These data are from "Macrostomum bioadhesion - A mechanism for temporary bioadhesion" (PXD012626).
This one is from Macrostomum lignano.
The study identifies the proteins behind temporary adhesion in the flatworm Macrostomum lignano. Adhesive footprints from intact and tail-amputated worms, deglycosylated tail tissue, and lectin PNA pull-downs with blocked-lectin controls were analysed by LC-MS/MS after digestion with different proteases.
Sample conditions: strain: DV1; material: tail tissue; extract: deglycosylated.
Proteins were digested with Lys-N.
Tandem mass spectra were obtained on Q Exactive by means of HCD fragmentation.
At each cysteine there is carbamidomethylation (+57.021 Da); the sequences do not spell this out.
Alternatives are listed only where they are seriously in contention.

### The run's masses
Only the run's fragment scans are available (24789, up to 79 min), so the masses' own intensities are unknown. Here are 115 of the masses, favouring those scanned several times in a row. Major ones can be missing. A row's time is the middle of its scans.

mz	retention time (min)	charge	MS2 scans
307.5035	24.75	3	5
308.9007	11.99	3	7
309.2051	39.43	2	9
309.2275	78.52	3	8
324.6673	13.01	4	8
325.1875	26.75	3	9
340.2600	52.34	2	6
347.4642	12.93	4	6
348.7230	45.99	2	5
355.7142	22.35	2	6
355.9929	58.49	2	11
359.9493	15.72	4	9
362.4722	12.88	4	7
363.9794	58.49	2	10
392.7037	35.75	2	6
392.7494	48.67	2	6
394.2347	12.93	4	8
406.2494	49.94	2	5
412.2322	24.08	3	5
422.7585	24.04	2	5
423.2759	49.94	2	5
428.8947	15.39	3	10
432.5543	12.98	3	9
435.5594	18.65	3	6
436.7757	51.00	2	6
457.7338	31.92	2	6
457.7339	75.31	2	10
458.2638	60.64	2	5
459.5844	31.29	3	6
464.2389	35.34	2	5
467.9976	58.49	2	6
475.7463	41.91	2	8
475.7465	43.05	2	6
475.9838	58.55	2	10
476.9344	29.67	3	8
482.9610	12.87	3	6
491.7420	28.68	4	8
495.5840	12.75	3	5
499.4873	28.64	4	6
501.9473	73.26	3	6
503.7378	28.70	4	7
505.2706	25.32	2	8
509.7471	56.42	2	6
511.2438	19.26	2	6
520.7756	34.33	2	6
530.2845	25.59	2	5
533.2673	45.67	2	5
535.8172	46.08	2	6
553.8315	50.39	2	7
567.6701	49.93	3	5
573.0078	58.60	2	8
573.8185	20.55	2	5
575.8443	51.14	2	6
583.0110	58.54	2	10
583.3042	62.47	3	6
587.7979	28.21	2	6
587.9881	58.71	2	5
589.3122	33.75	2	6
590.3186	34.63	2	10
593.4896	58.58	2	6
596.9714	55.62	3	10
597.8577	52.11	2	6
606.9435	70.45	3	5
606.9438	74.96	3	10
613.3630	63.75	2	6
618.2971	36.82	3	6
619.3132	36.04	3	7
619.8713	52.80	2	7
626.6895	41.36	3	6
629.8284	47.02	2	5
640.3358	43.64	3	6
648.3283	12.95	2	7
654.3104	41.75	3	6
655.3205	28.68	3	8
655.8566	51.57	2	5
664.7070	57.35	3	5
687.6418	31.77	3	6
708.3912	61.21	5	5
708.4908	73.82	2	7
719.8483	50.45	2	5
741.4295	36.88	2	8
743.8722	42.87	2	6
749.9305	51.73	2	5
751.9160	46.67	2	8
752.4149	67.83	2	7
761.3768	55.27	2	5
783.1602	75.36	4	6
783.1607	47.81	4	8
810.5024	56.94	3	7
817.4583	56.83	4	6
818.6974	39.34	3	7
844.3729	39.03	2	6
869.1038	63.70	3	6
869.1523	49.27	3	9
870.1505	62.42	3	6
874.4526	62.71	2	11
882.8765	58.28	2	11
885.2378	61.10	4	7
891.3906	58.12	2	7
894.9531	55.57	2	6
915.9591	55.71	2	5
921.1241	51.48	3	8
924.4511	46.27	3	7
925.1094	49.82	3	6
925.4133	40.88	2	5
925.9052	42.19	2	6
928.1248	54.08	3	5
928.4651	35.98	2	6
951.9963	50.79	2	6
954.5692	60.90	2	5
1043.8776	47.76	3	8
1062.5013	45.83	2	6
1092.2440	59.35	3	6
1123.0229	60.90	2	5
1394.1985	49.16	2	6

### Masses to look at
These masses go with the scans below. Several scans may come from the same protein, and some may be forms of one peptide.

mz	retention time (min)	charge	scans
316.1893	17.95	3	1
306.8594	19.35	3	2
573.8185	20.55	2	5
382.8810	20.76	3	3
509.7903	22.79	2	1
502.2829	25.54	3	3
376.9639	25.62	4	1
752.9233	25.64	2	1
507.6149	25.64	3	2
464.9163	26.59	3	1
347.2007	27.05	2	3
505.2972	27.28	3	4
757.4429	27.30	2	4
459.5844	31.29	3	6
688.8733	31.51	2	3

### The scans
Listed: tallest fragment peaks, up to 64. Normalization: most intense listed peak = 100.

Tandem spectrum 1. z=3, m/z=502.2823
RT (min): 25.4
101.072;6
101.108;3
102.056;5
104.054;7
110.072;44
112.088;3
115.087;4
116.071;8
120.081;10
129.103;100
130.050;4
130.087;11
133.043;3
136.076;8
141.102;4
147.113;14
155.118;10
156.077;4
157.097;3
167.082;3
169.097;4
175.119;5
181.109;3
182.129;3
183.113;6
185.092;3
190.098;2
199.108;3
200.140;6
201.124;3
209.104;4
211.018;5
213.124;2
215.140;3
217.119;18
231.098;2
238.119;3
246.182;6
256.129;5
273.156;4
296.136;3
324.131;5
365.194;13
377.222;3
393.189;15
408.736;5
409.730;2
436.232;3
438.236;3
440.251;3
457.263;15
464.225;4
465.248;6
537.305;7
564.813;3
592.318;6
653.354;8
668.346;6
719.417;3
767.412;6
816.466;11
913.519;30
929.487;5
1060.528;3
Annotation: 147.11 -> y1 +K, 246.18 -> y2 +V, 377.22 -> y3 +M, 719.42 -> y6 +TLQ, 816.47 -> y7 +P, 408.74 -> y7 2+, 913.52 -> y8 +P, 457.26 -> y8 2+, 653.35 -> y12 2+, 200.14 -> b2 +KA, 592.32 -> b6, 564.81 -> b11 2+, 129.10 -> y1-H2O, 130.09 -> y1-NH3, 182.13 -> b2-H2O, 183.11 -> b2-NH3, 438.24 -> b5-NH3, 101.11 -> a1, 238.12 -> internal APS-H2O, 256.13 -> internal APS, 296.14 -> internal SAH, 393.19 -> internal PSAH, 440.25 -> internal PTLQ, 537.31 -> internal PPTLQ, 668.35 -> internal PPTLQM, 101.07 -> imm(Q), 104.05 -> imm(M), 110.07 -> imm(H)
Sequence: KAPSAHPPTLQMVK - 99%
Source protein: H15 domain-containing protein (BOX15_Mlig032874g2, A0A267F665)

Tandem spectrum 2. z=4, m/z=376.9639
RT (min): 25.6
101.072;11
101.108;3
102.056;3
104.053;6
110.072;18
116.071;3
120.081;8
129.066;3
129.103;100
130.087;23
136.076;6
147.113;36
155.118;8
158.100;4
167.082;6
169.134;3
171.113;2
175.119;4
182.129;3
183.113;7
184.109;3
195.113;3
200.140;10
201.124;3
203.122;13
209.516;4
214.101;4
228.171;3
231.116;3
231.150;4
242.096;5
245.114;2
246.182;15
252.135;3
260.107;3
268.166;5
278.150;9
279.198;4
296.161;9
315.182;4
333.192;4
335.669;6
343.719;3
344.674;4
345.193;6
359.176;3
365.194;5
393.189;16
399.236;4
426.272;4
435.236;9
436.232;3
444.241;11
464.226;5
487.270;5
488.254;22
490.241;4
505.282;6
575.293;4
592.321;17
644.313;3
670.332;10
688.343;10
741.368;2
Same neutral mass as scan 1, at another charge and at about the same time. Shared peaks include that scan's b2, b6, y1 and y2.
Annotation: 147.11 -> y1 +K, 246.18 -> y2 +V, 505.28 -> y4 +QM, 200.14 -> b2 +KA, 592.32 -> b6, 345.19 -> b7 2+ +P, 444.24 -> b9 2+ +PT, 129.10 -> y1-H2O, 130.09 -> y1-NH3, 228.17 -> y2-H2O, 487.27 -> y4-H2O, 488.25 -> y4-NH3, 182.13 -> b2-H2O, 183.11 -> b2-NH3, 575.29 -> b6-NH3, 435.24 -> b9-H2O 2+, 101.11 -> a1, 278.15 -> internal PPT-H2O, 296.16 -> internal PPT, 359.18 -> internal QMV, 393.19 -> internal PSAH, 490.24 -> internal PSAHP, 101.07 -> imm(Q), 104.05 -> imm(M), 110.07 -> imm(H)
Sequence: KAPSAHPPTLQMVK - 99%
Source protein: H15 domain-containing protein (BOX15_Mlig032874g2, A0A267F665)

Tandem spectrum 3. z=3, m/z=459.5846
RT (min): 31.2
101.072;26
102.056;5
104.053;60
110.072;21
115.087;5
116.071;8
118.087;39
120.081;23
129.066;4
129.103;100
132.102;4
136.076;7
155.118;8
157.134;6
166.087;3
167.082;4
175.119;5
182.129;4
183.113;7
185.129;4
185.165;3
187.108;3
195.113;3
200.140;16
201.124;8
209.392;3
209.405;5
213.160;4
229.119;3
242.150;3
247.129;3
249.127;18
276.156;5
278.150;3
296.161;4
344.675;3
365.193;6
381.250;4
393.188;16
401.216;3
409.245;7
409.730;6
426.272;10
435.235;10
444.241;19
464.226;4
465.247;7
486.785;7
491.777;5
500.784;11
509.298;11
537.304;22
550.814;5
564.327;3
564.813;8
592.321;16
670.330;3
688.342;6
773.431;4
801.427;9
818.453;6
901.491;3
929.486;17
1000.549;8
Against scan 1, the neutral mass is about 128.09 Da lighter. Shared peaks include scan 1's b2, b6 and b11 2+. Moved by the same mass: scan 1's y2 to 118.09 (y1 here), y3 to 249.13 (y2 here).
Annotation: 118.09 -> y1 +V, 249.13 -> y2 +M, 200.14 -> b2 +KA, 592.32 -> b6, 444.24 -> b9 2+ +PPT, 500.78 -> b10 2+ +L, 564.81 -> b11 2+ +Q, 182.13 -> b2-H2O, 183.11 -> b2-NH3, 435.24 -> b9-H2O 2+, 491.78 -> b10-H2O 2+, 564.33 -> a6, 278.15 -> internal PPT-H2O, 296.16 -> internal PPT, 393.19 -> internal PSAH, 409.25 -> internal PPTL, 537.30 -> internal PPTLQ, 101.07 -> imm(Q), 104.05 -> imm(M), 110.07 -> imm(H)
Sequence: KAPSAHPPTLQMV - 99%
Source protein: H15 domain-containing protein (BOX15_Mlig032874g2, A0A267F665)

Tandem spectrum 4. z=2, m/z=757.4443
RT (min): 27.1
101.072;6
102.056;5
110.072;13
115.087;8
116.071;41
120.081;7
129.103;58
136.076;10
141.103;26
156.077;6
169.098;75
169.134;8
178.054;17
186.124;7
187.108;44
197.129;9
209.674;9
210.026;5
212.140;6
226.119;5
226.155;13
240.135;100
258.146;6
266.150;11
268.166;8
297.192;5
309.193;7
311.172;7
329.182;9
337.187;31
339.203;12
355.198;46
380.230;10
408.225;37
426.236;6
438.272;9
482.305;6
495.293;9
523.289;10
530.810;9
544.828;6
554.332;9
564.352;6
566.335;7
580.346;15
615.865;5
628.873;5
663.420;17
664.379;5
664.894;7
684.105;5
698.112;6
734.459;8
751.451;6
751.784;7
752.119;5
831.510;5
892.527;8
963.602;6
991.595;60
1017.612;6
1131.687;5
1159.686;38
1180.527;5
Annotation: 116.07 -> y1 +P, 187.11 -> y2 +A, 355.20 -> y4 +PA, 523.29 -> y6 +PA, 258.15 -> b2 +KE, 329.18 -> b3 +A, 426.24 -> b4 +P, 554.33 -> b5 +K, 892.53 -> b9, 991.60 -> b10 +V, 544.83 -> b11 2+ +P, 1159.69 -> b12 +A, 580.35 -> b12 2+, 628.87 -> b13 2+ +P, 169.10 -> y2-H2O, 337.19 -> y4-H2O, 240.14 -> b2-H2O, 311.17 -> b3-H2O, 408.23 -> b4-H2O, 963.60 -> a10, 1131.69 -> a12, 169.13 -> internal PV-CO, 197.13 -> internal PV, 226.16 -> internal PK, 266.15 -> internal PAP, 268.17 -> internal PVA, 297.19 -> internal APK, 339.20 -> internal PVAA, 438.27 -> internal PVAAV, 564.35 -> internal PKPVAA, 102.06 -> imm(E)
Sequence: KEAPKPVAAVPAPAAP - 99%
Source protein: a variant or close relative of H15 domain-containing protein (BOX15_Mlig032874g2, A0A267F665)

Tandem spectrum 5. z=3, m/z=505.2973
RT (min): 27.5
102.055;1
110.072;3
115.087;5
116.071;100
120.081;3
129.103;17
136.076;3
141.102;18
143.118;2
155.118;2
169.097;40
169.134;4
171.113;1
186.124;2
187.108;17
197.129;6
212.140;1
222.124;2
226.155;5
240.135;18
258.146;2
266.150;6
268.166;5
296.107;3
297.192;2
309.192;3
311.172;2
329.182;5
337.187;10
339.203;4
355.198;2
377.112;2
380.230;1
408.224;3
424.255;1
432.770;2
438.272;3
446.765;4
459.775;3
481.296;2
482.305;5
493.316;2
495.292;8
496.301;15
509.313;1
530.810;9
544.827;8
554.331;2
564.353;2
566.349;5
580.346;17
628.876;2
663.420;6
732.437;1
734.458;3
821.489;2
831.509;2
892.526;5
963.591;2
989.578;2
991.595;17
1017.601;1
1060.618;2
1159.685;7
The same neutral mass as scan 4, in a different charge state and at about the same time. The peaks in common include that scan's b10, b11 2+, b12, b12 2+, b13 2+, y1, y2 and y4.
Annotation: 116.07 -> y1 +P, 187.11 -> y2 +A, 355.20 -> y4 +PA, 258.15 -> b2 +KE, 329.18 -> b3 +A, 554.33 -> b5 +PK, 821.49 -> b8 +PVA, 892.53 -> b9 +A, 446.77 -> b9 2+, 991.60 -> b10 +V, 496.30 -> b10 2+, 544.83 -> b11 2+ +P, 1159.69 -> b12 +A, 580.35 -> b12 2+, 628.88 -> b13 2+ +P, 169.10 -> y2-H2O, 337.19 -> y4-H2O, 240.14 -> b2-H2O, 311.17 -> b3-H2O, 408.22 -> b4-H2O, 732.44 -> b7-H2O, 143.12 -> internal VA-CO, 169.13 -> internal PV-CO, 171.11 -> internal VA, 197.13 -> internal PV, 226.16 -> internal PK, 266.15 -> internal PAP, 268.17 -> internal PVA, 297.19 -> internal APK, 339.20 -> internal PVAA, 438.27 -> internal PVAAV, 493.32 -> internal PKPVA, 564.35 -> internal PKPVAA, 102.06 -> imm(E)
Sequence: KEAPKPVAAVPAPAAP - 99%
Source protein: a variant or close relative of H15 domain-containing protein (BOX15_Mlig032874g2, A0A267F665)

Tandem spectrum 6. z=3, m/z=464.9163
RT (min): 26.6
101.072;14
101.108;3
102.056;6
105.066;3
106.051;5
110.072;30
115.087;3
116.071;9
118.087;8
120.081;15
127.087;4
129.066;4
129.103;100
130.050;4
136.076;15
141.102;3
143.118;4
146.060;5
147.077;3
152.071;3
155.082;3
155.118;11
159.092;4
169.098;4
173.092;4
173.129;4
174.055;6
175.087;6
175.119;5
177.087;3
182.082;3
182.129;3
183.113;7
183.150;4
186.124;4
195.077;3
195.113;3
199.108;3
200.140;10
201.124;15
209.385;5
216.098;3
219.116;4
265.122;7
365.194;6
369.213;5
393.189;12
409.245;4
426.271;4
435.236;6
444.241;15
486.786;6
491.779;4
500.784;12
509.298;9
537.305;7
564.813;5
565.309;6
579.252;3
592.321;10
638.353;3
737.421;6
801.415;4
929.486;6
Against scan 3, the neutral mass is about 16.00 Da heavier. Recurring here: that scan's b2, b6, b9 2+, b10 2+, b11 2+ and y1. Moved by the same mass: that scan's y2 to 265.12.
Annotation: 118.09 -> y1 +V, 265.12 -> y2 +M[Oxidation], 801.42 -> y7, 200.14 -> b2 +KA, 592.32 -> b6, 444.24 -> b9 2+ +PPT, 500.78 -> b10 2+ +L, 564.81 -> b11 2+ +Q, 201.12 -> y2-CH4SO, 737.42 -> y7-CH4SO, 182.13 -> b2-H2O, 183.11 -> b2-NH3, 435.24 -> b9-H2O 2+, 491.78 -> b10-H2O 2+, 101.11 -> a1, 393.19 -> internal PSAH, 409.25 -> internal PPTL, 537.31 -> internal PPTLQ, 101.07 -> imm(Q), 110.07 -> imm(H)
Sequence: KAPSAHPPTLQM[Oxidation]V - 99%
Source protein: H15 domain-containing protein (BOX15_Mlig032874g2, A0A267F665)

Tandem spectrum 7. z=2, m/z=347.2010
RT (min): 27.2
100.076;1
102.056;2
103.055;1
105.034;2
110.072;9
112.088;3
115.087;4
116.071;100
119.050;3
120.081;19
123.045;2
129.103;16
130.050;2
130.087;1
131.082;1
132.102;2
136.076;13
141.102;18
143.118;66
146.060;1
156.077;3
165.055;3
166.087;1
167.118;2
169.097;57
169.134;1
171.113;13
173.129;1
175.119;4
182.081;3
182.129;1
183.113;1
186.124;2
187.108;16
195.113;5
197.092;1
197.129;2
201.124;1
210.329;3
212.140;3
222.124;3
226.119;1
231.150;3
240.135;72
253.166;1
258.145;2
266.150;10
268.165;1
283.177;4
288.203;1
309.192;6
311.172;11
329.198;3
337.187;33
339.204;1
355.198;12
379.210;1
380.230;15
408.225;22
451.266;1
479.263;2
Compared with scan 5, this peptide measures about 820.48 Da lighter. Shared peaks include that scan's y1, y2 and y4. Shifted by that mass: scan 5's b10 to 171.11 (b2 here), b12 to 339.20 (b4 here).
Annotation: 116.07 -> y1 +P, 187.11 -> y2 +A, 258.15 -> y3 +A, 355.20 -> y4 +P, 171.11 -> b2 +AV, 268.17 -> b3 +P, 339.20 -> b4 +A, 169.10 -> y2-H2O, 240.14 -> y3-H2O, 337.19 -> y4-H2O, 143.12 -> a2, 266.15 -> internal PAP, 311.17 -> internal APAA, 408.23 -> internal PAPAA
Sequence: AVPAPAAP - 99%
Source protein: a variant or close relative of H15 domain-containing protein (BOX15_Mlig032874g2, A0A267F665)

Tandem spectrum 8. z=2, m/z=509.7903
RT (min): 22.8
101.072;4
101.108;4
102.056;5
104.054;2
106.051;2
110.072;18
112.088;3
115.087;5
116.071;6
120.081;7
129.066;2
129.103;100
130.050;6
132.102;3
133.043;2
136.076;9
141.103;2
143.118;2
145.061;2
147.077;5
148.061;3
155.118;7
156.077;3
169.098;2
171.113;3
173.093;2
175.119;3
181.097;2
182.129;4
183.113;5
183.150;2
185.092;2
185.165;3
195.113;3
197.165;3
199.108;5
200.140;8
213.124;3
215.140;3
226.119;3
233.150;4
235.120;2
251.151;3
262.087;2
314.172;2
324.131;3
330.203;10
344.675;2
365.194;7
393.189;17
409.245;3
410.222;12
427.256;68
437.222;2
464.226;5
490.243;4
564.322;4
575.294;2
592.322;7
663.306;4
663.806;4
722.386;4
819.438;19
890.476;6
Compared with scan 1, the neutral mass is about 486.26 Da lighter. Recurring here: that scan's b2 and b6. Moved by the same mass, divided by the ion's charge: that scan's y7 to 330.20 (y3 here), y8 to 427.26 (y4 here), y12 2+ to 410.22 (y8 2+ here).
Annotation: 132.10 -> y1 +L, 233.15 -> y2 +T, 330.20 -> y3 +P, 427.26 -> y4 +P, 722.39 -> y7 +SAH, 819.44 -> y8 +P, 410.22 -> y8 2+, 890.48 -> y9 +A, 200.14 -> b2 +KA, 592.32 -> b6, 215.14 -> y2-H2O, 409.25 -> y4-H2O, 182.13 -> b2-H2O, 183.11 -> b2-NH3, 575.29 -> b6-NH3, 101.11 -> a1, 141.10 -> internal AP-CO, 169.10 -> internal AP, 171.11 -> internal PT-CO, 181.10 -> internal PT-H2O, 185.09 -> internal PS, 195.11 -> internal PP, 199.11 -> internal PT, 235.12 -> internal HP, 393.19 -> internal PSAH, 490.24 -> internal PSAHP, 110.07 -> imm(H)
Sequence: KAPSAHPPTL - 99%
Source protein: H15 domain-containing protein (BOX15_Mlig032874g2, A0A267F665)

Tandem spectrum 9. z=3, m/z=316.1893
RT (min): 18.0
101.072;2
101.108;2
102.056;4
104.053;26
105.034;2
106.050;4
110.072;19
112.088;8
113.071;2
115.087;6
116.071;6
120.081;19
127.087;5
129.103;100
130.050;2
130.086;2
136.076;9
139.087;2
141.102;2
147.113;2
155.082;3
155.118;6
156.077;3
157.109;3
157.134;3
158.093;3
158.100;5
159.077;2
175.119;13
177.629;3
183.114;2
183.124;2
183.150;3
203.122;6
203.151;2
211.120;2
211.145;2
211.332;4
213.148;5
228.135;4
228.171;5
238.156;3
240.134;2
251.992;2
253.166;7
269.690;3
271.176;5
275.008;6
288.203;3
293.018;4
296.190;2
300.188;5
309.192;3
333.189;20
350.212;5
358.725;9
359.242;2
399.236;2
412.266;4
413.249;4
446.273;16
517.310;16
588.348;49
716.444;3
Annotation: 106.05 -> y1 +S, 333.19 -> y3 +RA, 446.27 -> y4 +I, 517.31 -> y5 +A, 588.35 -> y6 +A, 716.44 -> y7 +K, 358.73 -> y7 2+, 159.08 -> y2-H2O, 158.09 -> y3-H2O 2+, 350.21 -> y7-NH3 2+, 203.12 -> a2, 271.18 -> internal KAA, 412.27 -> internal AAIR, 101.11 -> imm(K), 104.05 -> imm(M), 112.09 -> imm(R-NH3)
Sequence: MVKAAIRAS - 99%
Source protein: H15 domain-containing protein (BOX15_Mlig032874g2, A0A267F665)

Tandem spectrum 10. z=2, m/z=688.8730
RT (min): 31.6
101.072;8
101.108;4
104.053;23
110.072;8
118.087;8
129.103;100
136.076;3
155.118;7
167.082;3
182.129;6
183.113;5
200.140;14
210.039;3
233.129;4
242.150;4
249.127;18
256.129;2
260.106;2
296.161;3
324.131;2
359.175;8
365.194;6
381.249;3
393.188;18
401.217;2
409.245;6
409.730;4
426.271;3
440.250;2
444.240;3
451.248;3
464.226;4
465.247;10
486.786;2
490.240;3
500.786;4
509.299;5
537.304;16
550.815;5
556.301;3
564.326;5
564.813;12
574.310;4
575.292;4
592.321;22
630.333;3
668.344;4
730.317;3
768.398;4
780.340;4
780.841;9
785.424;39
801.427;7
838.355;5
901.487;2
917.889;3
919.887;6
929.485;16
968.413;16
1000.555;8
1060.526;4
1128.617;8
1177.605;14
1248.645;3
The same neutral mass as scan 3, at another charge and at about the same time. The peaks in common include scan 3's b2, b6, b9 2+, b10 2+, b11 2+, y1 and y2.
Annotation: 118.09 -> y1 +V, 249.13 -> y2 +M, 785.42 -> y7, 1177.61 -> y11, 1248.65 -> y12 +A, 200.14 -> b2 +KA, 592.32 -> b6, 444.24 -> b9 2+ +PPT, 1000.56 -> b10 +L, 500.79 -> b10 2+, 1128.62 -> b11 +Q, 564.81 -> b11 2+, 630.33 -> b12 2+ +M, 359.18 -> y3-H2O, 768.40 -> y7-NH3, 182.13 -> b2-H2O, 183.11 -> b2-NH3, 574.31 -> b6-H2O, 575.29 -> b6-NH3, 556.30 -> b11-NH3 2+, 101.11 -> a1, 564.33 -> a6, 242.15 -> internal LQ, 256.13 -> internal APS, 260.11 -> internal QM, 296.16 -> internal PPT, 393.19 -> internal PSAH, 409.25 -> internal PPTL, 440.25 -> internal PTLQ, 490.24 -> internal PSAHP, 537.30 -> internal PPTLQ, 668.34 -> internal PPTLQM, 101.07 -> imm(Q), 104.05 -> imm(M), 110.07 -> imm(H)
Sequence: KAPSAHPPTLQMV - 99%
Source protein: H15 domain-containing protein (BOX15_Mlig032874g2, A0A267F665)

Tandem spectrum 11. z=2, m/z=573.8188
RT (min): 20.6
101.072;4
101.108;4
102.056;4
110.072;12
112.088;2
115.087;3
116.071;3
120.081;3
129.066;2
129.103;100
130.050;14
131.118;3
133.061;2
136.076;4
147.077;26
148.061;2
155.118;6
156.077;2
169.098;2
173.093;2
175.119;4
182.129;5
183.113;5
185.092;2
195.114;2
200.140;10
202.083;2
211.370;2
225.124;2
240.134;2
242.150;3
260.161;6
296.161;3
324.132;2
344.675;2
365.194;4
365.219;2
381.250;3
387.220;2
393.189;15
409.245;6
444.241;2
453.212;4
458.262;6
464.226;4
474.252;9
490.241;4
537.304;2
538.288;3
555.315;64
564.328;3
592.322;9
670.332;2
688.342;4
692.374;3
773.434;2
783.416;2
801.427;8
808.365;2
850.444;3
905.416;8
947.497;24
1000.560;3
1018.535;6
Compared with scan 8, the neutral mass is about 128.06 Da heavier. The peaks in common include that scan's b2 and b6. Shifted by that mass: scan 8's y1 to 260.16 (y2 here), y3 to 458.26 (y4 here), y4 to 555.32 (y5 here), y7 to 850.44 (y8 here), y8 to 947.50 (y9 here).
Annotation: 147.08 -> y1 +Q, 260.16 -> y2 +L, 458.26 -> y4 +PT, 555.32 -> y5 +P, 692.37 -> y6 +H, 850.44 -> y8 +SA, 947.50 -> y9 +P, 474.25 -> y9 2+, 1018.54 -> y10 +A, 200.14 -> b2 +KA, 592.32 -> b6, 444.24 -> b9 2+ +PPT, 1000.56 -> b10 +L, 129.07 -> y1-H2O, 130.05 -> y1-NH3, 242.15 -> y2-H2O, 537.30 -> y5-H2O, 538.29 -> y5-NH3, 182.13 -> b2-H2O, 183.11 -> b2-NH3, 101.11 -> a1, 564.33 -> a6, 169.10 -> internal AP, 185.09 -> internal PS, 195.11 -> internal PP, 296.16 -> internal PPT, 393.19 -> internal PSAH, 409.25 -> internal PPTL, 490.24 -> internal PSAHP, 101.07 -> imm(Q), 110.07 -> imm(H)
Sequence: KAPSAHPPTLQ - 99%
Source protein: H15 domain-containing protein (BOX15_Mlig032874g2, A0A267F665)

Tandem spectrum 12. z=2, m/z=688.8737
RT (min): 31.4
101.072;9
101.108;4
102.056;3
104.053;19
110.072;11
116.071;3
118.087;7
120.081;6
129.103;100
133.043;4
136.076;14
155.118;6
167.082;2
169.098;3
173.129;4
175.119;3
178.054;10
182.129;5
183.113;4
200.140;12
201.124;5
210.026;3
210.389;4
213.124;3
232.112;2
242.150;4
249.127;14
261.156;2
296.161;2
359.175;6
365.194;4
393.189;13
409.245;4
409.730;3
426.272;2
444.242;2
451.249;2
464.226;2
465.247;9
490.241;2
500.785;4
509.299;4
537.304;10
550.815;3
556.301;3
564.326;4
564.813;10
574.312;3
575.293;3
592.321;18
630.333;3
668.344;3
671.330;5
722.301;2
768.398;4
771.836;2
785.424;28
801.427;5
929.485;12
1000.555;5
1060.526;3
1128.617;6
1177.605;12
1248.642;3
The same neutral mass as scan 3, at another charge and at about the same time. Recurring here: scan 3's b2, b6, b9 2+, b10 2+, b11 2+, y1 and y2.
Annotation: 118.09 -> y1 +V, 249.13 -> y2 +M, 785.42 -> y7, 1177.61 -> y11, 1248.64 -> y12 +A, 200.14 -> b2 +KA, 592.32 -> b6, 444.24 -> b9 2+ +PPT, 1000.56 -> b10 +L, 500.79 -> b10 2+, 1128.62 -> b11 +Q, 564.81 -> b11 2+, 630.33 -> b12 2+ +M, 359.18 -> y3-H2O, 768.40 -> y7-NH3, 182.13 -> b2-H2O, 183.11 -> b2-NH3, 574.31 -> b6-H2O, 575.29 -> b6-NH3, 556.30 -> b11-NH3 2+, 101.11 -> a1, 564.33 -> a6, 296.16 -> internal PPT, 393.19 -> internal PSAH, 409.25 -> internal PPTL, 490.24 -> internal PSAHP, 537.30 -> internal PPTLQ, 668.34 -> internal PPTLQM, 101.07 -> imm(Q), 104.05 -> imm(M), 110.07 -> imm(H)
Sequence: KAPSAHPPTLQMV - 99%
Source protein: H15 domain-containing protein (BOX15_Mlig032874g2, A0A267F665)

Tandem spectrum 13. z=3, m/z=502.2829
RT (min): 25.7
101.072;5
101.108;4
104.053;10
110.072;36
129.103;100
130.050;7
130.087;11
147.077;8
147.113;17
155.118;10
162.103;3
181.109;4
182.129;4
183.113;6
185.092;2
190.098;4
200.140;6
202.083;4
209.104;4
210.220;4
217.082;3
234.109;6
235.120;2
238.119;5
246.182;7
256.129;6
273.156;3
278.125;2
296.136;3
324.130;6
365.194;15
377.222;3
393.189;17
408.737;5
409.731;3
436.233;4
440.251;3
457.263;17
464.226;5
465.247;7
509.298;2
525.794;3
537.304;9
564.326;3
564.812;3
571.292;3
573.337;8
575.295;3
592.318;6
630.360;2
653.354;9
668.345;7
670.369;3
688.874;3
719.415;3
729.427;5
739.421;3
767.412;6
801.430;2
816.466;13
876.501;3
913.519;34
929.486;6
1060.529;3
The same neutral mass as scan 2, in a different charge state and at about the same time. Recurring here: scan 2's b2, b6, y1 and y2.
Annotation: 147.11 -> y1 +K, 246.18 -> y2 +V, 377.22 -> y3 +M, 719.42 -> y6 +TLQ, 816.47 -> y7 +P, 408.74 -> y7 2+, 913.52 -> y8 +P, 457.26 -> y8 2+, 525.79 -> y9 2+ +H, 653.35 -> y12 2+ +PSA, 688.87 -> y13 2+ +A, 200.14 -> b2 +KA, 592.32 -> b6, 564.81 -> b11 2+, 129.10 -> y1-H2O, 130.09 -> y1-NH3, 182.13 -> b2-H2O, 183.11 -> b2-NH3, 575.30 -> b6-NH3, 101.11 -> a1, 564.33 -> a6, 238.12 -> internal APS-H2O, 256.13 -> internal APS, 278.13 -> internal SAH-H2O, 296.14 -> internal SAH, 393.19 -> internal PSAH, 440.25 -> internal PTLQ, 537.30 -> internal PPTLQ, 571.29 -> internal PTLQM, 668.35 -> internal PPTLQM, 101.07 -> imm(Q), 104.05 -> imm(M), 110.07 -> imm(H)
Sequence: KAPSAHPPTLQMVK - 99%
Source protein: H15 domain-containing protein (BOX15_Mlig032874g2, A0A267F665)

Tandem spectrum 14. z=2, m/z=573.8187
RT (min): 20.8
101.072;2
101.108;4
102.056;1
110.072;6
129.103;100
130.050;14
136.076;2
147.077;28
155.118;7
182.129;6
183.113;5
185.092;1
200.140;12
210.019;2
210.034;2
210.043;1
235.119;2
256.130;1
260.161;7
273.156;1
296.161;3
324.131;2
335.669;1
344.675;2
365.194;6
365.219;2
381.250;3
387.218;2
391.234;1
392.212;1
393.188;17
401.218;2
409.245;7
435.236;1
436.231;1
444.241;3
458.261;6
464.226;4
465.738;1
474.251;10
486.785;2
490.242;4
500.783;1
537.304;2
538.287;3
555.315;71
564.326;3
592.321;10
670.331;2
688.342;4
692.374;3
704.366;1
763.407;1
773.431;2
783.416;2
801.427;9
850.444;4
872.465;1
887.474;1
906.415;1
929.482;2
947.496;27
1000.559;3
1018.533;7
Same precursor as scan 11 and at about the same time. Shared peaks include that scan's y2, y4, y5, y6, y8, y9, y9 2+ and y10.
Annotation: 147.08 -> y1 +Q, 260.16 -> y2 +L, 458.26 -> y4 +PT, 555.32 -> y5 +P, 692.37 -> y6 +H, 763.41 -> y7 +A, 850.44 -> y8 +S, 947.50 -> y9 +P, 474.25 -> y9 2+, 1018.53 -> y10 +A, 200.14 -> b2 +KA, 592.32 -> b6, 887.47 -> b9 +PPT, 444.24 -> b9 2+, 1000.56 -> b10 +L, 500.78 -> b10 2+, 130.05 -> y1-NH3, 537.30 -> y5-H2O, 538.29 -> y5-NH3, 929.48 -> y9-H2O, 465.74 -> y9-NH3 2+, 182.13 -> b2-H2O, 183.11 -> b2-NH3, 435.24 -> b9-H2O 2+, 101.11 -> a1, 564.33 -> a6, 185.09 -> internal PS, 235.12 -> internal HP, 256.13 -> internal APS, 296.16 -> internal PPT, 393.19 -> internal PSAH, 409.25 -> internal PPTL, 490.24 -> internal PSAHP, 101.07 -> imm(Q), 110.07 -> imm(H)
Sequence: KAPSAHPPTLQ - 99%
Source protein: H15 domain-containing protein (BOX15_Mlig032874g2, A0A267F665)

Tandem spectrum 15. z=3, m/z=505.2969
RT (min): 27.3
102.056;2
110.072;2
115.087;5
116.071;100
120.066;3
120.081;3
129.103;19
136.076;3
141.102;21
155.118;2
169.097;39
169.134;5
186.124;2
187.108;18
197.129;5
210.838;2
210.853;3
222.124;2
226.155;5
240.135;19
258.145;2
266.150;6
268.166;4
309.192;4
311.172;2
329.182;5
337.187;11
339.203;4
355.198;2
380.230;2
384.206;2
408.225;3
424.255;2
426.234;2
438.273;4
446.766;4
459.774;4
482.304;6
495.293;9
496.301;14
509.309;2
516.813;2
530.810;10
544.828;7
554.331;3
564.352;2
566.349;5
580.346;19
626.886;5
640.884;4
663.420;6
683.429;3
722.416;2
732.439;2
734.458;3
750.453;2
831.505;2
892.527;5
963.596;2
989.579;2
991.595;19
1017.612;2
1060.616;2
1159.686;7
Same precursor as scan 5 and at about the same time. Recurring here: that scan's b10, b10 2+, b11 2+, b12, b12 2+, y1, y2 and y4.
Annotation: 116.07 -> y1 +P, 187.11 -> y2 +A, 355.20 -> y4 +PA, 258.15 -> b2 +KE, 329.18 -> b3 +A, 426.23 -> b4 +P, 554.33 -> b5 +K, 750.45 -> b7 +PV, 892.53 -> b9 +AA, 446.77 -> b9 2+, 991.60 -> b10 +V, 496.30 -> b10 2+, 544.83 -> b11 2+ +P, 1159.69 -> b12 +A, 580.35 -> b12 2+, 169.10 -> y2-H2O, 337.19 -> y4-H2O, 240.14 -> b2-H2O, 311.17 -> b3-H2O, 408.23 -> b4-H2O, 732.44 -> b7-H2O, 963.60 -> a10, 169.13 -> internal PV-CO, 197.13 -> internal PV, 226.16 -> internal PK, 266.15 -> internal PAP, 268.17 -> internal PVA, 339.20 -> internal PVAA, 438.27 -> internal PVAAV, 564.35 -> internal PKPVAA, 102.06 -> imm(E)
Sequence: KEAPKPVAAVPAPAAP - 99%
Source protein: a variant or close relative of H15 domain-containing protein (BOX15_Mlig032874g2, A0A267F665)

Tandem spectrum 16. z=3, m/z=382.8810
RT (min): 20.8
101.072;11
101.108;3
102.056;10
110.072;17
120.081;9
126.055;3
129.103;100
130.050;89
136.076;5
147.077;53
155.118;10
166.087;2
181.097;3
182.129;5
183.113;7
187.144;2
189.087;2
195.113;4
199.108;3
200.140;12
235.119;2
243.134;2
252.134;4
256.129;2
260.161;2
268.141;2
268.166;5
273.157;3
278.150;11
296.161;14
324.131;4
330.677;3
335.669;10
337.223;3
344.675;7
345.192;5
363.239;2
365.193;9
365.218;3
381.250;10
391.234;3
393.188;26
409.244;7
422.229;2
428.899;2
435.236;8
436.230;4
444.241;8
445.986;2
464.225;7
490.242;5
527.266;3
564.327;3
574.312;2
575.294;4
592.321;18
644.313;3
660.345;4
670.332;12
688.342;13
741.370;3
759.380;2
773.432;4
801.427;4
The same neutral mass as scan 14, at another charge and at about the same time. Recurring here: scan 14's b2, b6, b9 2+, y1 and y2.
Annotation: 147.08 -> y1 +Q, 260.16 -> y2 +L, 200.14 -> b2 +KA, 592.32 -> b6, 345.19 -> b7 2+ +P, 444.24 -> b9 2+ +PT, 130.05 -> y1-NH3, 243.13 -> y2-NH3, 182.13 -> b2-H2O, 183.11 -> b2-NH3, 574.31 -> b6-H2O, 575.29 -> b6-NH3, 435.24 -> b9-H2O 2+, 101.11 -> a1, 564.33 -> a6, 256.13 -> internal APS, 278.15 -> internal PPT-H2O, 296.16 -> internal PPT, 393.19 -> internal PSAH, 409.24 -> internal PPTL, 490.24 -> internal PSAHP, 101.07 -> imm(Q), 110.07 -> imm(H)
Sequence: KAPSAHPPTLQ - 99%
Source protein: H15 domain-containing protein (BOX15_Mlig032874g2, A0A267F665)

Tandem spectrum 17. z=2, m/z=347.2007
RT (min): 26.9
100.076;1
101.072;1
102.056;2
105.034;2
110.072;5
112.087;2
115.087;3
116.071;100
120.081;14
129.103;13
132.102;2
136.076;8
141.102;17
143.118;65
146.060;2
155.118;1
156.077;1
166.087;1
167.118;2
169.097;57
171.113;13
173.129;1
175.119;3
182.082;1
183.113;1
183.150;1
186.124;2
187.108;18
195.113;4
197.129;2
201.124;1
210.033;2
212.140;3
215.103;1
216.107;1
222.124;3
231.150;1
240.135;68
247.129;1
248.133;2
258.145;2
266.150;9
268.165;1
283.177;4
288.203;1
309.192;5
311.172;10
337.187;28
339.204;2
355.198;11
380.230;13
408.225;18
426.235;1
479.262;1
Same precursor as scan 7 and at about the same time. Shared peaks include scan 7's b2, b3, b4, y1, y2, y3 and y4.
Annotation: 116.07 -> y1 +P, 187.11 -> y2 +A, 258.15 -> y3 +A, 355.20 -> y4 +P, 426.24 -> y5 +A, 171.11 -> b2 +AV, 268.17 -> b3 +P, 339.20 -> b4 +A, 169.10 -> y2-H2O, 240.14 -> y3-H2O, 337.19 -> y4-H2O, 143.12 -> a2, 266.15 -> internal PAP, 311.17 -> internal APAA, 408.23 -> internal PAPAA
Sequence: AVPAPAAP - 99%
Source protein: a variant or close relative of H15 domain-containing protein (BOX15_Mlig032874g2, A0A267F665)

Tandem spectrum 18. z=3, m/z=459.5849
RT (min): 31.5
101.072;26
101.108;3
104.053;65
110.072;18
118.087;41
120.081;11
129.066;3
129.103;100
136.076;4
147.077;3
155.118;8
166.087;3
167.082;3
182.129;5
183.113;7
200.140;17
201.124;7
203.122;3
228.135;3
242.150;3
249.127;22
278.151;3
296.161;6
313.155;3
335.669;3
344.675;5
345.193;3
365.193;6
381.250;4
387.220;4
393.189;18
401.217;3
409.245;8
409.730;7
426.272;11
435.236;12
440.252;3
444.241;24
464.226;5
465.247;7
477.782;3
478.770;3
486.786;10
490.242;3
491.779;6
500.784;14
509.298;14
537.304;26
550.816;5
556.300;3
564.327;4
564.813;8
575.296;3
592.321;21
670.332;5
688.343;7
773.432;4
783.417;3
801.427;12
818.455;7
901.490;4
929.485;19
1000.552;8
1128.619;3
The same neutral mass as scan 12, at another charge and at about the same time. Recurring here: scan 12's b6, b9 2+, b10, b10 2+, b11, b11 2+, y1 and y2.
Annotation: 118.09 -> y1 +V, 249.13 -> y2 +M, 200.14 -> b2 +KA, 228.14 -> b5 2+ +PSA, 592.32 -> b6 +H, 345.19 -> b7 2+ +P, 444.24 -> b9 2+ +PT, 1000.55 -> b10 +L, 500.78 -> b10 2+, 1128.62 -> b11 +Q, 564.81 -> b11 2+, 182.13 -> b2-H2O, 183.11 -> b2-NH3, 575.30 -> b6-NH3, 435.24 -> b9-H2O 2+, 491.78 -> b10-H2O 2+, 556.30 -> b11-NH3 2+, 101.11 -> a1, 564.33 -> a6, 242.15 -> internal LQ, 278.15 -> internal PPT-H2O, 296.16 -> internal PPT, 393.19 -> internal PSAH, 409.25 -> internal PPTL, 440.25 -> internal PTLQ, 490.24 -> internal PSAHP, 537.30 -> internal PPTLQ, 101.07 -> imm(Q), 104.05 -> imm(M), 110.07 -> imm(H)
Sequence: KAPSAHPPTLQMV - 99%
Source protein: H15 domain-containing protein (BOX15_Mlig032874g2, A0A267F665)

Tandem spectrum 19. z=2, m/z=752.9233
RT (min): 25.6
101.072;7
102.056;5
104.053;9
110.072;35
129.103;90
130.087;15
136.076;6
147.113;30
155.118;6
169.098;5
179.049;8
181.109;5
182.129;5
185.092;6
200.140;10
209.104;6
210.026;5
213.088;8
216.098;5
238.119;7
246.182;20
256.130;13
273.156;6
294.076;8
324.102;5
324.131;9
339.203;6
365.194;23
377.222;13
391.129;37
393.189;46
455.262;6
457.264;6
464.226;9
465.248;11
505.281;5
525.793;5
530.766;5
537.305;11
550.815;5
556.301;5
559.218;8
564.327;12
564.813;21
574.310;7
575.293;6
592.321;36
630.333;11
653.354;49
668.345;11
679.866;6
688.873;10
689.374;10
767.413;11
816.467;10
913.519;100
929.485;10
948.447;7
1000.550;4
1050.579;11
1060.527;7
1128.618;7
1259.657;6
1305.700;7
Same neutral mass as scan 13, at another charge and at about the same time. Recurring here: that scan's y2, y3, y7, y8, y8 2+, y9 2+, y12 2+ and y13 2+.
Annotation: 147.11 -> y1 +K, 246.18 -> y2 +V, 377.22 -> y3 +M, 505.28 -> y4 +Q, 816.47 -> y7 +PTL, 913.52 -> y8 +P, 457.26 -> y8 2+, 1050.58 -> y9 +H, 525.79 -> y9 2+, 1305.70 -> y12 +PSA, 653.35 -> y12 2+, 688.87 -> y13 2+ +A, 200.14 -> b2 +KA, 455.26 -> b5 +PSA, 592.32 -> b6 +H, 689.37 -> b7 +P, 1000.55 -> b10 +PTL, 1128.62 -> b11 +Q, 564.81 -> b11 2+, 1259.66 -> b12 +M, 630.33 -> b12 2+, 679.87 -> b13 2+ +V, 129.10 -> y1-H2O, 130.09 -> y1-NH3, 182.13 -> b2-H2O, 574.31 -> b6-H2O, 575.29 -> b6-NH3, 556.30 -> b11-NH3 2+, 564.33 -> a6, 169.10 -> internal AP, 181.11 -> internal AH-CO, 185.09 -> internal PS, 209.10 -> internal AH, 238.12 -> internal APS-H2O, 256.13 -> internal APS, 393.19 -> internal PSAH, 537.31 -> internal PPTLQ, 668.35 -> internal PPTLQM, 101.07 -> imm(Q), 104.05 -> imm(M), 110.07 -> imm(H)
Sequence: KAPSAHPPTLQMVK - 99%
Source protein: H15 domain-containing protein (BOX15_Mlig032874g2, A0A267F665)

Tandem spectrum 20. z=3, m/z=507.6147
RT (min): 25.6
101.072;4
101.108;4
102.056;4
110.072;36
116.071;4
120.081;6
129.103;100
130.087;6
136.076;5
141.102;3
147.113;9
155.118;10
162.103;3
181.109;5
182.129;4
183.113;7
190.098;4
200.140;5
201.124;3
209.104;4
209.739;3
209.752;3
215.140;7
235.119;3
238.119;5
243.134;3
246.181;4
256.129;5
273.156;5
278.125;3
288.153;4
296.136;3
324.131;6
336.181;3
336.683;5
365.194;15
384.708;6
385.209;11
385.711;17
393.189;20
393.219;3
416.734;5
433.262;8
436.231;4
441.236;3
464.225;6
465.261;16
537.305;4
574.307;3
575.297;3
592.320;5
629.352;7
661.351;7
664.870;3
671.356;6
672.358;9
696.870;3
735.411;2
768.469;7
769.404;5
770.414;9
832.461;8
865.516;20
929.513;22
Compared with scan 19, the neutral mass is about 15.99 Da heavier. The peaks in common include scan 19's b2, b6, y1 and y2. Shifted by that mass, divided by the ion's charge: that scan's y3 to 393.22, y7 to 832.46, y8 to 929.51, y8 2+ to 465.26, y12 2+ to 661.35.
Annotation: 147.11 -> y1 +K, 246.18 -> y2 +V, 393.22 -> y3 +M[Oxidation], 735.41 -> y6 +TLQ, 832.46 -> y7 +P, 416.73 -> y7 2+, 929.51 -> y8 +P, 465.26 -> y8 2+, 661.35 -> y12 2+, 441.24 -> y12 3+, 696.87 -> y13 2+ +A, 200.14 -> b2 +KA, 592.32 -> b6, 129.10 -> y1-H2O, 130.09 -> y1-NH3, 865.52 -> y8-CH4SO, 433.26 -> y8-CH4SO 2+, 629.35 -> y12-CH4SO 2+, 664.87 -> y13-CH4SO 2+, 182.13 -> b2-H2O, 183.11 -> b2-NH3, 574.31 -> b6-H2O, 575.30 -> b6-NH3, 288.15 -> b6-NH3 2+, 336.18 -> b7-H2O 2+, 769.40 -> b8-NH3, 384.71 -> b8-H2O 2+, 101.11 -> a1, 238.12 -> internal APS-H2O, 256.13 -> internal APS, 278.13 -> internal SAH-H2O, 296.14 -> internal SAH, 393.19 -> internal PSAH, 537.31 -> internal PPTLQ, 101.07 -> imm(Q), 110.07 -> imm(H)
Sequence: KAPSAHPPTLQM[Oxidation]VK - 99%
Source protein: H15 domain-containing protein (BOX15_Mlig032874g2, A0A267F665)

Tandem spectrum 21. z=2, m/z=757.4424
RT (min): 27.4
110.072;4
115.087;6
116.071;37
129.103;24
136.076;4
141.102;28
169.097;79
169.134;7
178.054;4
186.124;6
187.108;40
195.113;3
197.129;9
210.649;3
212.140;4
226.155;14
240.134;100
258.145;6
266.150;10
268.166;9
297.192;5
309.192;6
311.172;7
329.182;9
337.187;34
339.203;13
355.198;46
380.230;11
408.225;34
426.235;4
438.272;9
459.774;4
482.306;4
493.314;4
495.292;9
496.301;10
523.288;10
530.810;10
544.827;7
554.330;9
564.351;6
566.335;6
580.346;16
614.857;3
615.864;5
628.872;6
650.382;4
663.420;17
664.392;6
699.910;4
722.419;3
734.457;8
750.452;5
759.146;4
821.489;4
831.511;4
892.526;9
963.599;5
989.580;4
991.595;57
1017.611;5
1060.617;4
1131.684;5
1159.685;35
Same neutral mass as scan 5, in a different charge state and at about the same time. Recurring here: that scan's b10 2+, b11 2+, b12, b12 2+, b13 2+, y1, y2 and y4.
Annotation: 116.07 -> y1 +P, 187.11 -> y2 +A, 355.20 -> y4 +PA, 523.29 -> y6 +PA, 258.15 -> b2 +KE, 329.18 -> b3 +A, 426.24 -> b4 +P, 554.33 -> b5 +K, 750.45 -> b7 +PV, 821.49 -> b8 +A, 892.53 -> b9 +A, 991.60 -> b10 +V, 496.30 -> b10 2+, 544.83 -> b11 2+ +P, 1159.69 -> b12 +A, 580.35 -> b12 2+, 628.87 -> b13 2+ +P, 664.39 -> b14 2+ +A, 699.91 -> b15 2+ +A, 169.10 -> y2-H2O, 337.19 -> y4-H2O, 240.13 -> b2-H2O, 311.17 -> b3-H2O, 408.23 -> b4-H2O, 963.60 -> a10, 1131.68 -> a12, 169.13 -> internal PV-CO, 197.13 -> internal PV, 226.16 -> internal PK, 266.15 -> internal PAP, 268.17 -> internal PVA, 297.19 -> internal APK, 339.20 -> internal PVAA, 438.27 -> internal PVAAV, 493.31 -> internal PKPVA, 564.35 -> internal PKPVAA
Sequence: KEAPKPVAAVPAPAAP - 99%
Source protein: a variant or close relative of H15 domain-containing protein (BOX15_Mlig032874g2, A0A267F665)

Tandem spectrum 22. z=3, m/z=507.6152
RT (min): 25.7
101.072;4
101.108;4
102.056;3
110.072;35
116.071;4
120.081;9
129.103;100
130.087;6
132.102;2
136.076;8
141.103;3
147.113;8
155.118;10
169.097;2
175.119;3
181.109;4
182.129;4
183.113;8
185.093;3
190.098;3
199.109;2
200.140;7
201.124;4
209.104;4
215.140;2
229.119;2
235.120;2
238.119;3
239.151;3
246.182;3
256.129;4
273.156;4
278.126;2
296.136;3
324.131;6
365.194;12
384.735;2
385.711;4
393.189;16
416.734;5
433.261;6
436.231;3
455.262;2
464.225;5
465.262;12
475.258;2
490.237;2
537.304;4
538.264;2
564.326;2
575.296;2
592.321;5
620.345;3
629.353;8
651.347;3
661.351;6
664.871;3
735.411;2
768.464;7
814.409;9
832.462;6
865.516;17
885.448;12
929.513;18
Same precursor as scan 20 and at about the same time. Shared peaks include scan 20's y1, y2, y6, y7, y7 2+, y8, y8 2+ and y12 2+.
Annotation: 147.11 -> y1 +K, 246.18 -> y2 +V, 735.41 -> y6, 832.46 -> y7 +P, 416.73 -> y7 2+, 929.51 -> y8 +P, 465.26 -> y8 2+, 661.35 -> y12 2+, 200.14 -> b2 +KA, 455.26 -> b5 +PSA, 592.32 -> b6 +H, 129.10 -> y1-H2O, 130.09 -> y1-NH3, 768.46 -> y7-CH4SO, 384.74 -> y7-CH4SO 2+, 865.52 -> y8-CH4SO, 433.26 -> y8-CH4SO 2+, 629.35 -> y12-CH4SO 2+, 182.13 -> b2-H2O, 183.11 -> b2-NH3, 575.30 -> b6-NH3, 101.11 -> a1, 564.33 -> a6, 238.12 -> internal APS-H2O, 256.13 -> internal APS, 278.13 -> internal SAH-H2O, 296.14 -> internal SAH, 393.19 -> internal PSAH, 490.24 -> internal TLQM[Oxidation], 537.30 -> internal PPTLQ, 101.07 -> imm(Q), 110.07 -> imm(H)
Sequence: KAPSAHPPTLQM[Oxidation]VK - 95%
Source protein: H15 domain-containing protein (BOX15_Mlig032874g2, A0A267F665)

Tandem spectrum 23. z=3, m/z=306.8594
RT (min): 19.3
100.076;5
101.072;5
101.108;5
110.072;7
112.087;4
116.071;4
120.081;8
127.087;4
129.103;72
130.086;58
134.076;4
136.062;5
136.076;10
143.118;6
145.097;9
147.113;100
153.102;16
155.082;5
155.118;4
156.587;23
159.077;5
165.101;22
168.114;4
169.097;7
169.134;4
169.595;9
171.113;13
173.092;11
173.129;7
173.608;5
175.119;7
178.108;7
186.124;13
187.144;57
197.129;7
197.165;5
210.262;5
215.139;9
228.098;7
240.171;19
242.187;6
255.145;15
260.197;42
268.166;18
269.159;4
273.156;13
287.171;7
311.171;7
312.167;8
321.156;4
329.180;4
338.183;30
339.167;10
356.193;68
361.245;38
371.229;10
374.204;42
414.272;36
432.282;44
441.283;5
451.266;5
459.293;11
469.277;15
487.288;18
Annotation: 147.11 -> y1 +K, 260.20 -> y2 +I, 361.25 -> y3 +T, 432.28 -> y4 +A, 186.12 -> b2 +KG, 287.17 -> b3 +T, 374.20 -> b4 +S, 487.29 -> b5 +L, 129.10 -> y1-H2O, 130.09 -> y1-NH3, 242.19 -> y2-H2O, 414.27 -> y4-H2O, 168.11 -> b2-H2O, 169.10 -> b2-NH3, 269.16 -> b3-H2O, 356.19 -> b4-H2O, 469.28 -> b5-H2O, 101.11 -> a1, 459.29 -> a5, 145.10 -> internal AT-CO, 155.08 -> internal AT-H2O, 159.08 -> internal GT, 173.09 -> internal AT, 187.14 -> internal TI-CO, 197.13 -> internal TI-H2O, 215.14 -> internal TI
Sequence: KGTSLATIK - 99%
Source protein: H15 domain-containing protein (BOX15_Mlig032874g2, A0A267F665)

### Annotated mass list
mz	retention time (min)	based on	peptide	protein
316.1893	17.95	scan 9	MVKAAIRAS	H15 domain-containing protein (A0A267F665)
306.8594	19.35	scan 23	KGTSLATIK	H15 domain-containing protein (A0A267F665)
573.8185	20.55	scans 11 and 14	KAPSAHPPTLQ	H15 domain-containing protein (A0A267F665)
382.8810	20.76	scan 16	KAPSAHPPTLQ	H15 domain-containing protein (A0A267F665)
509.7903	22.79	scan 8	KAPSAHPPTL	H15 domain-containing protein (A0A267F665)
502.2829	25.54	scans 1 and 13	KAPSAHPPTLQMVK	H15 domain-containing protein (A0A267F665)
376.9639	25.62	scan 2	KAPSAHPPTLQMVK	H15 domain-containing protein (A0A267F665)
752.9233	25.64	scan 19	KAPSAHPPTLQMVK	H15 domain-containing protein (A0A267F665)
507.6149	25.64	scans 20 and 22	KAPSAHPPTLQM[Oxidation]VK	H15 domain-containing protein (A0A267F665)
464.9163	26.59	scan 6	KAPSAHPPTLQM[Oxidation]V	H15 domain-containing protein (A0A267F665)
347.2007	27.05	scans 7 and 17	AVPAPAAP	a variant or close relative of H15 domain-containing protein (A0A267F665)
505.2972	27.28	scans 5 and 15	KEAPKPVAAVPAPAAP	a variant or close relative of H15 domain-containing protein (A0A267F665)
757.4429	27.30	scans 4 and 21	KEAPKPVAAVPAPAAP	a variant or close relative of H15 domain-containing protein (A0A267F665)
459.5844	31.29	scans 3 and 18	KAPSAHPPTLQMV	H15 domain-containing protein (A0A267F665)
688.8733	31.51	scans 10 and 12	KAPSAHPPTLQMV	H15 domain-containing protein (A0A267F665)

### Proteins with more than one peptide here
- Scans 1, 2, 3, 4, 5, 6, 7, 8, 9, 10, 11, 12, 13, 14, 15, 16, 17, 18, 19, 20, 21, 22 and 23: 8 peptides of H15 domain-containing protein (BOX15_Mlig032874g2, A0A267F665) or of its close relatives.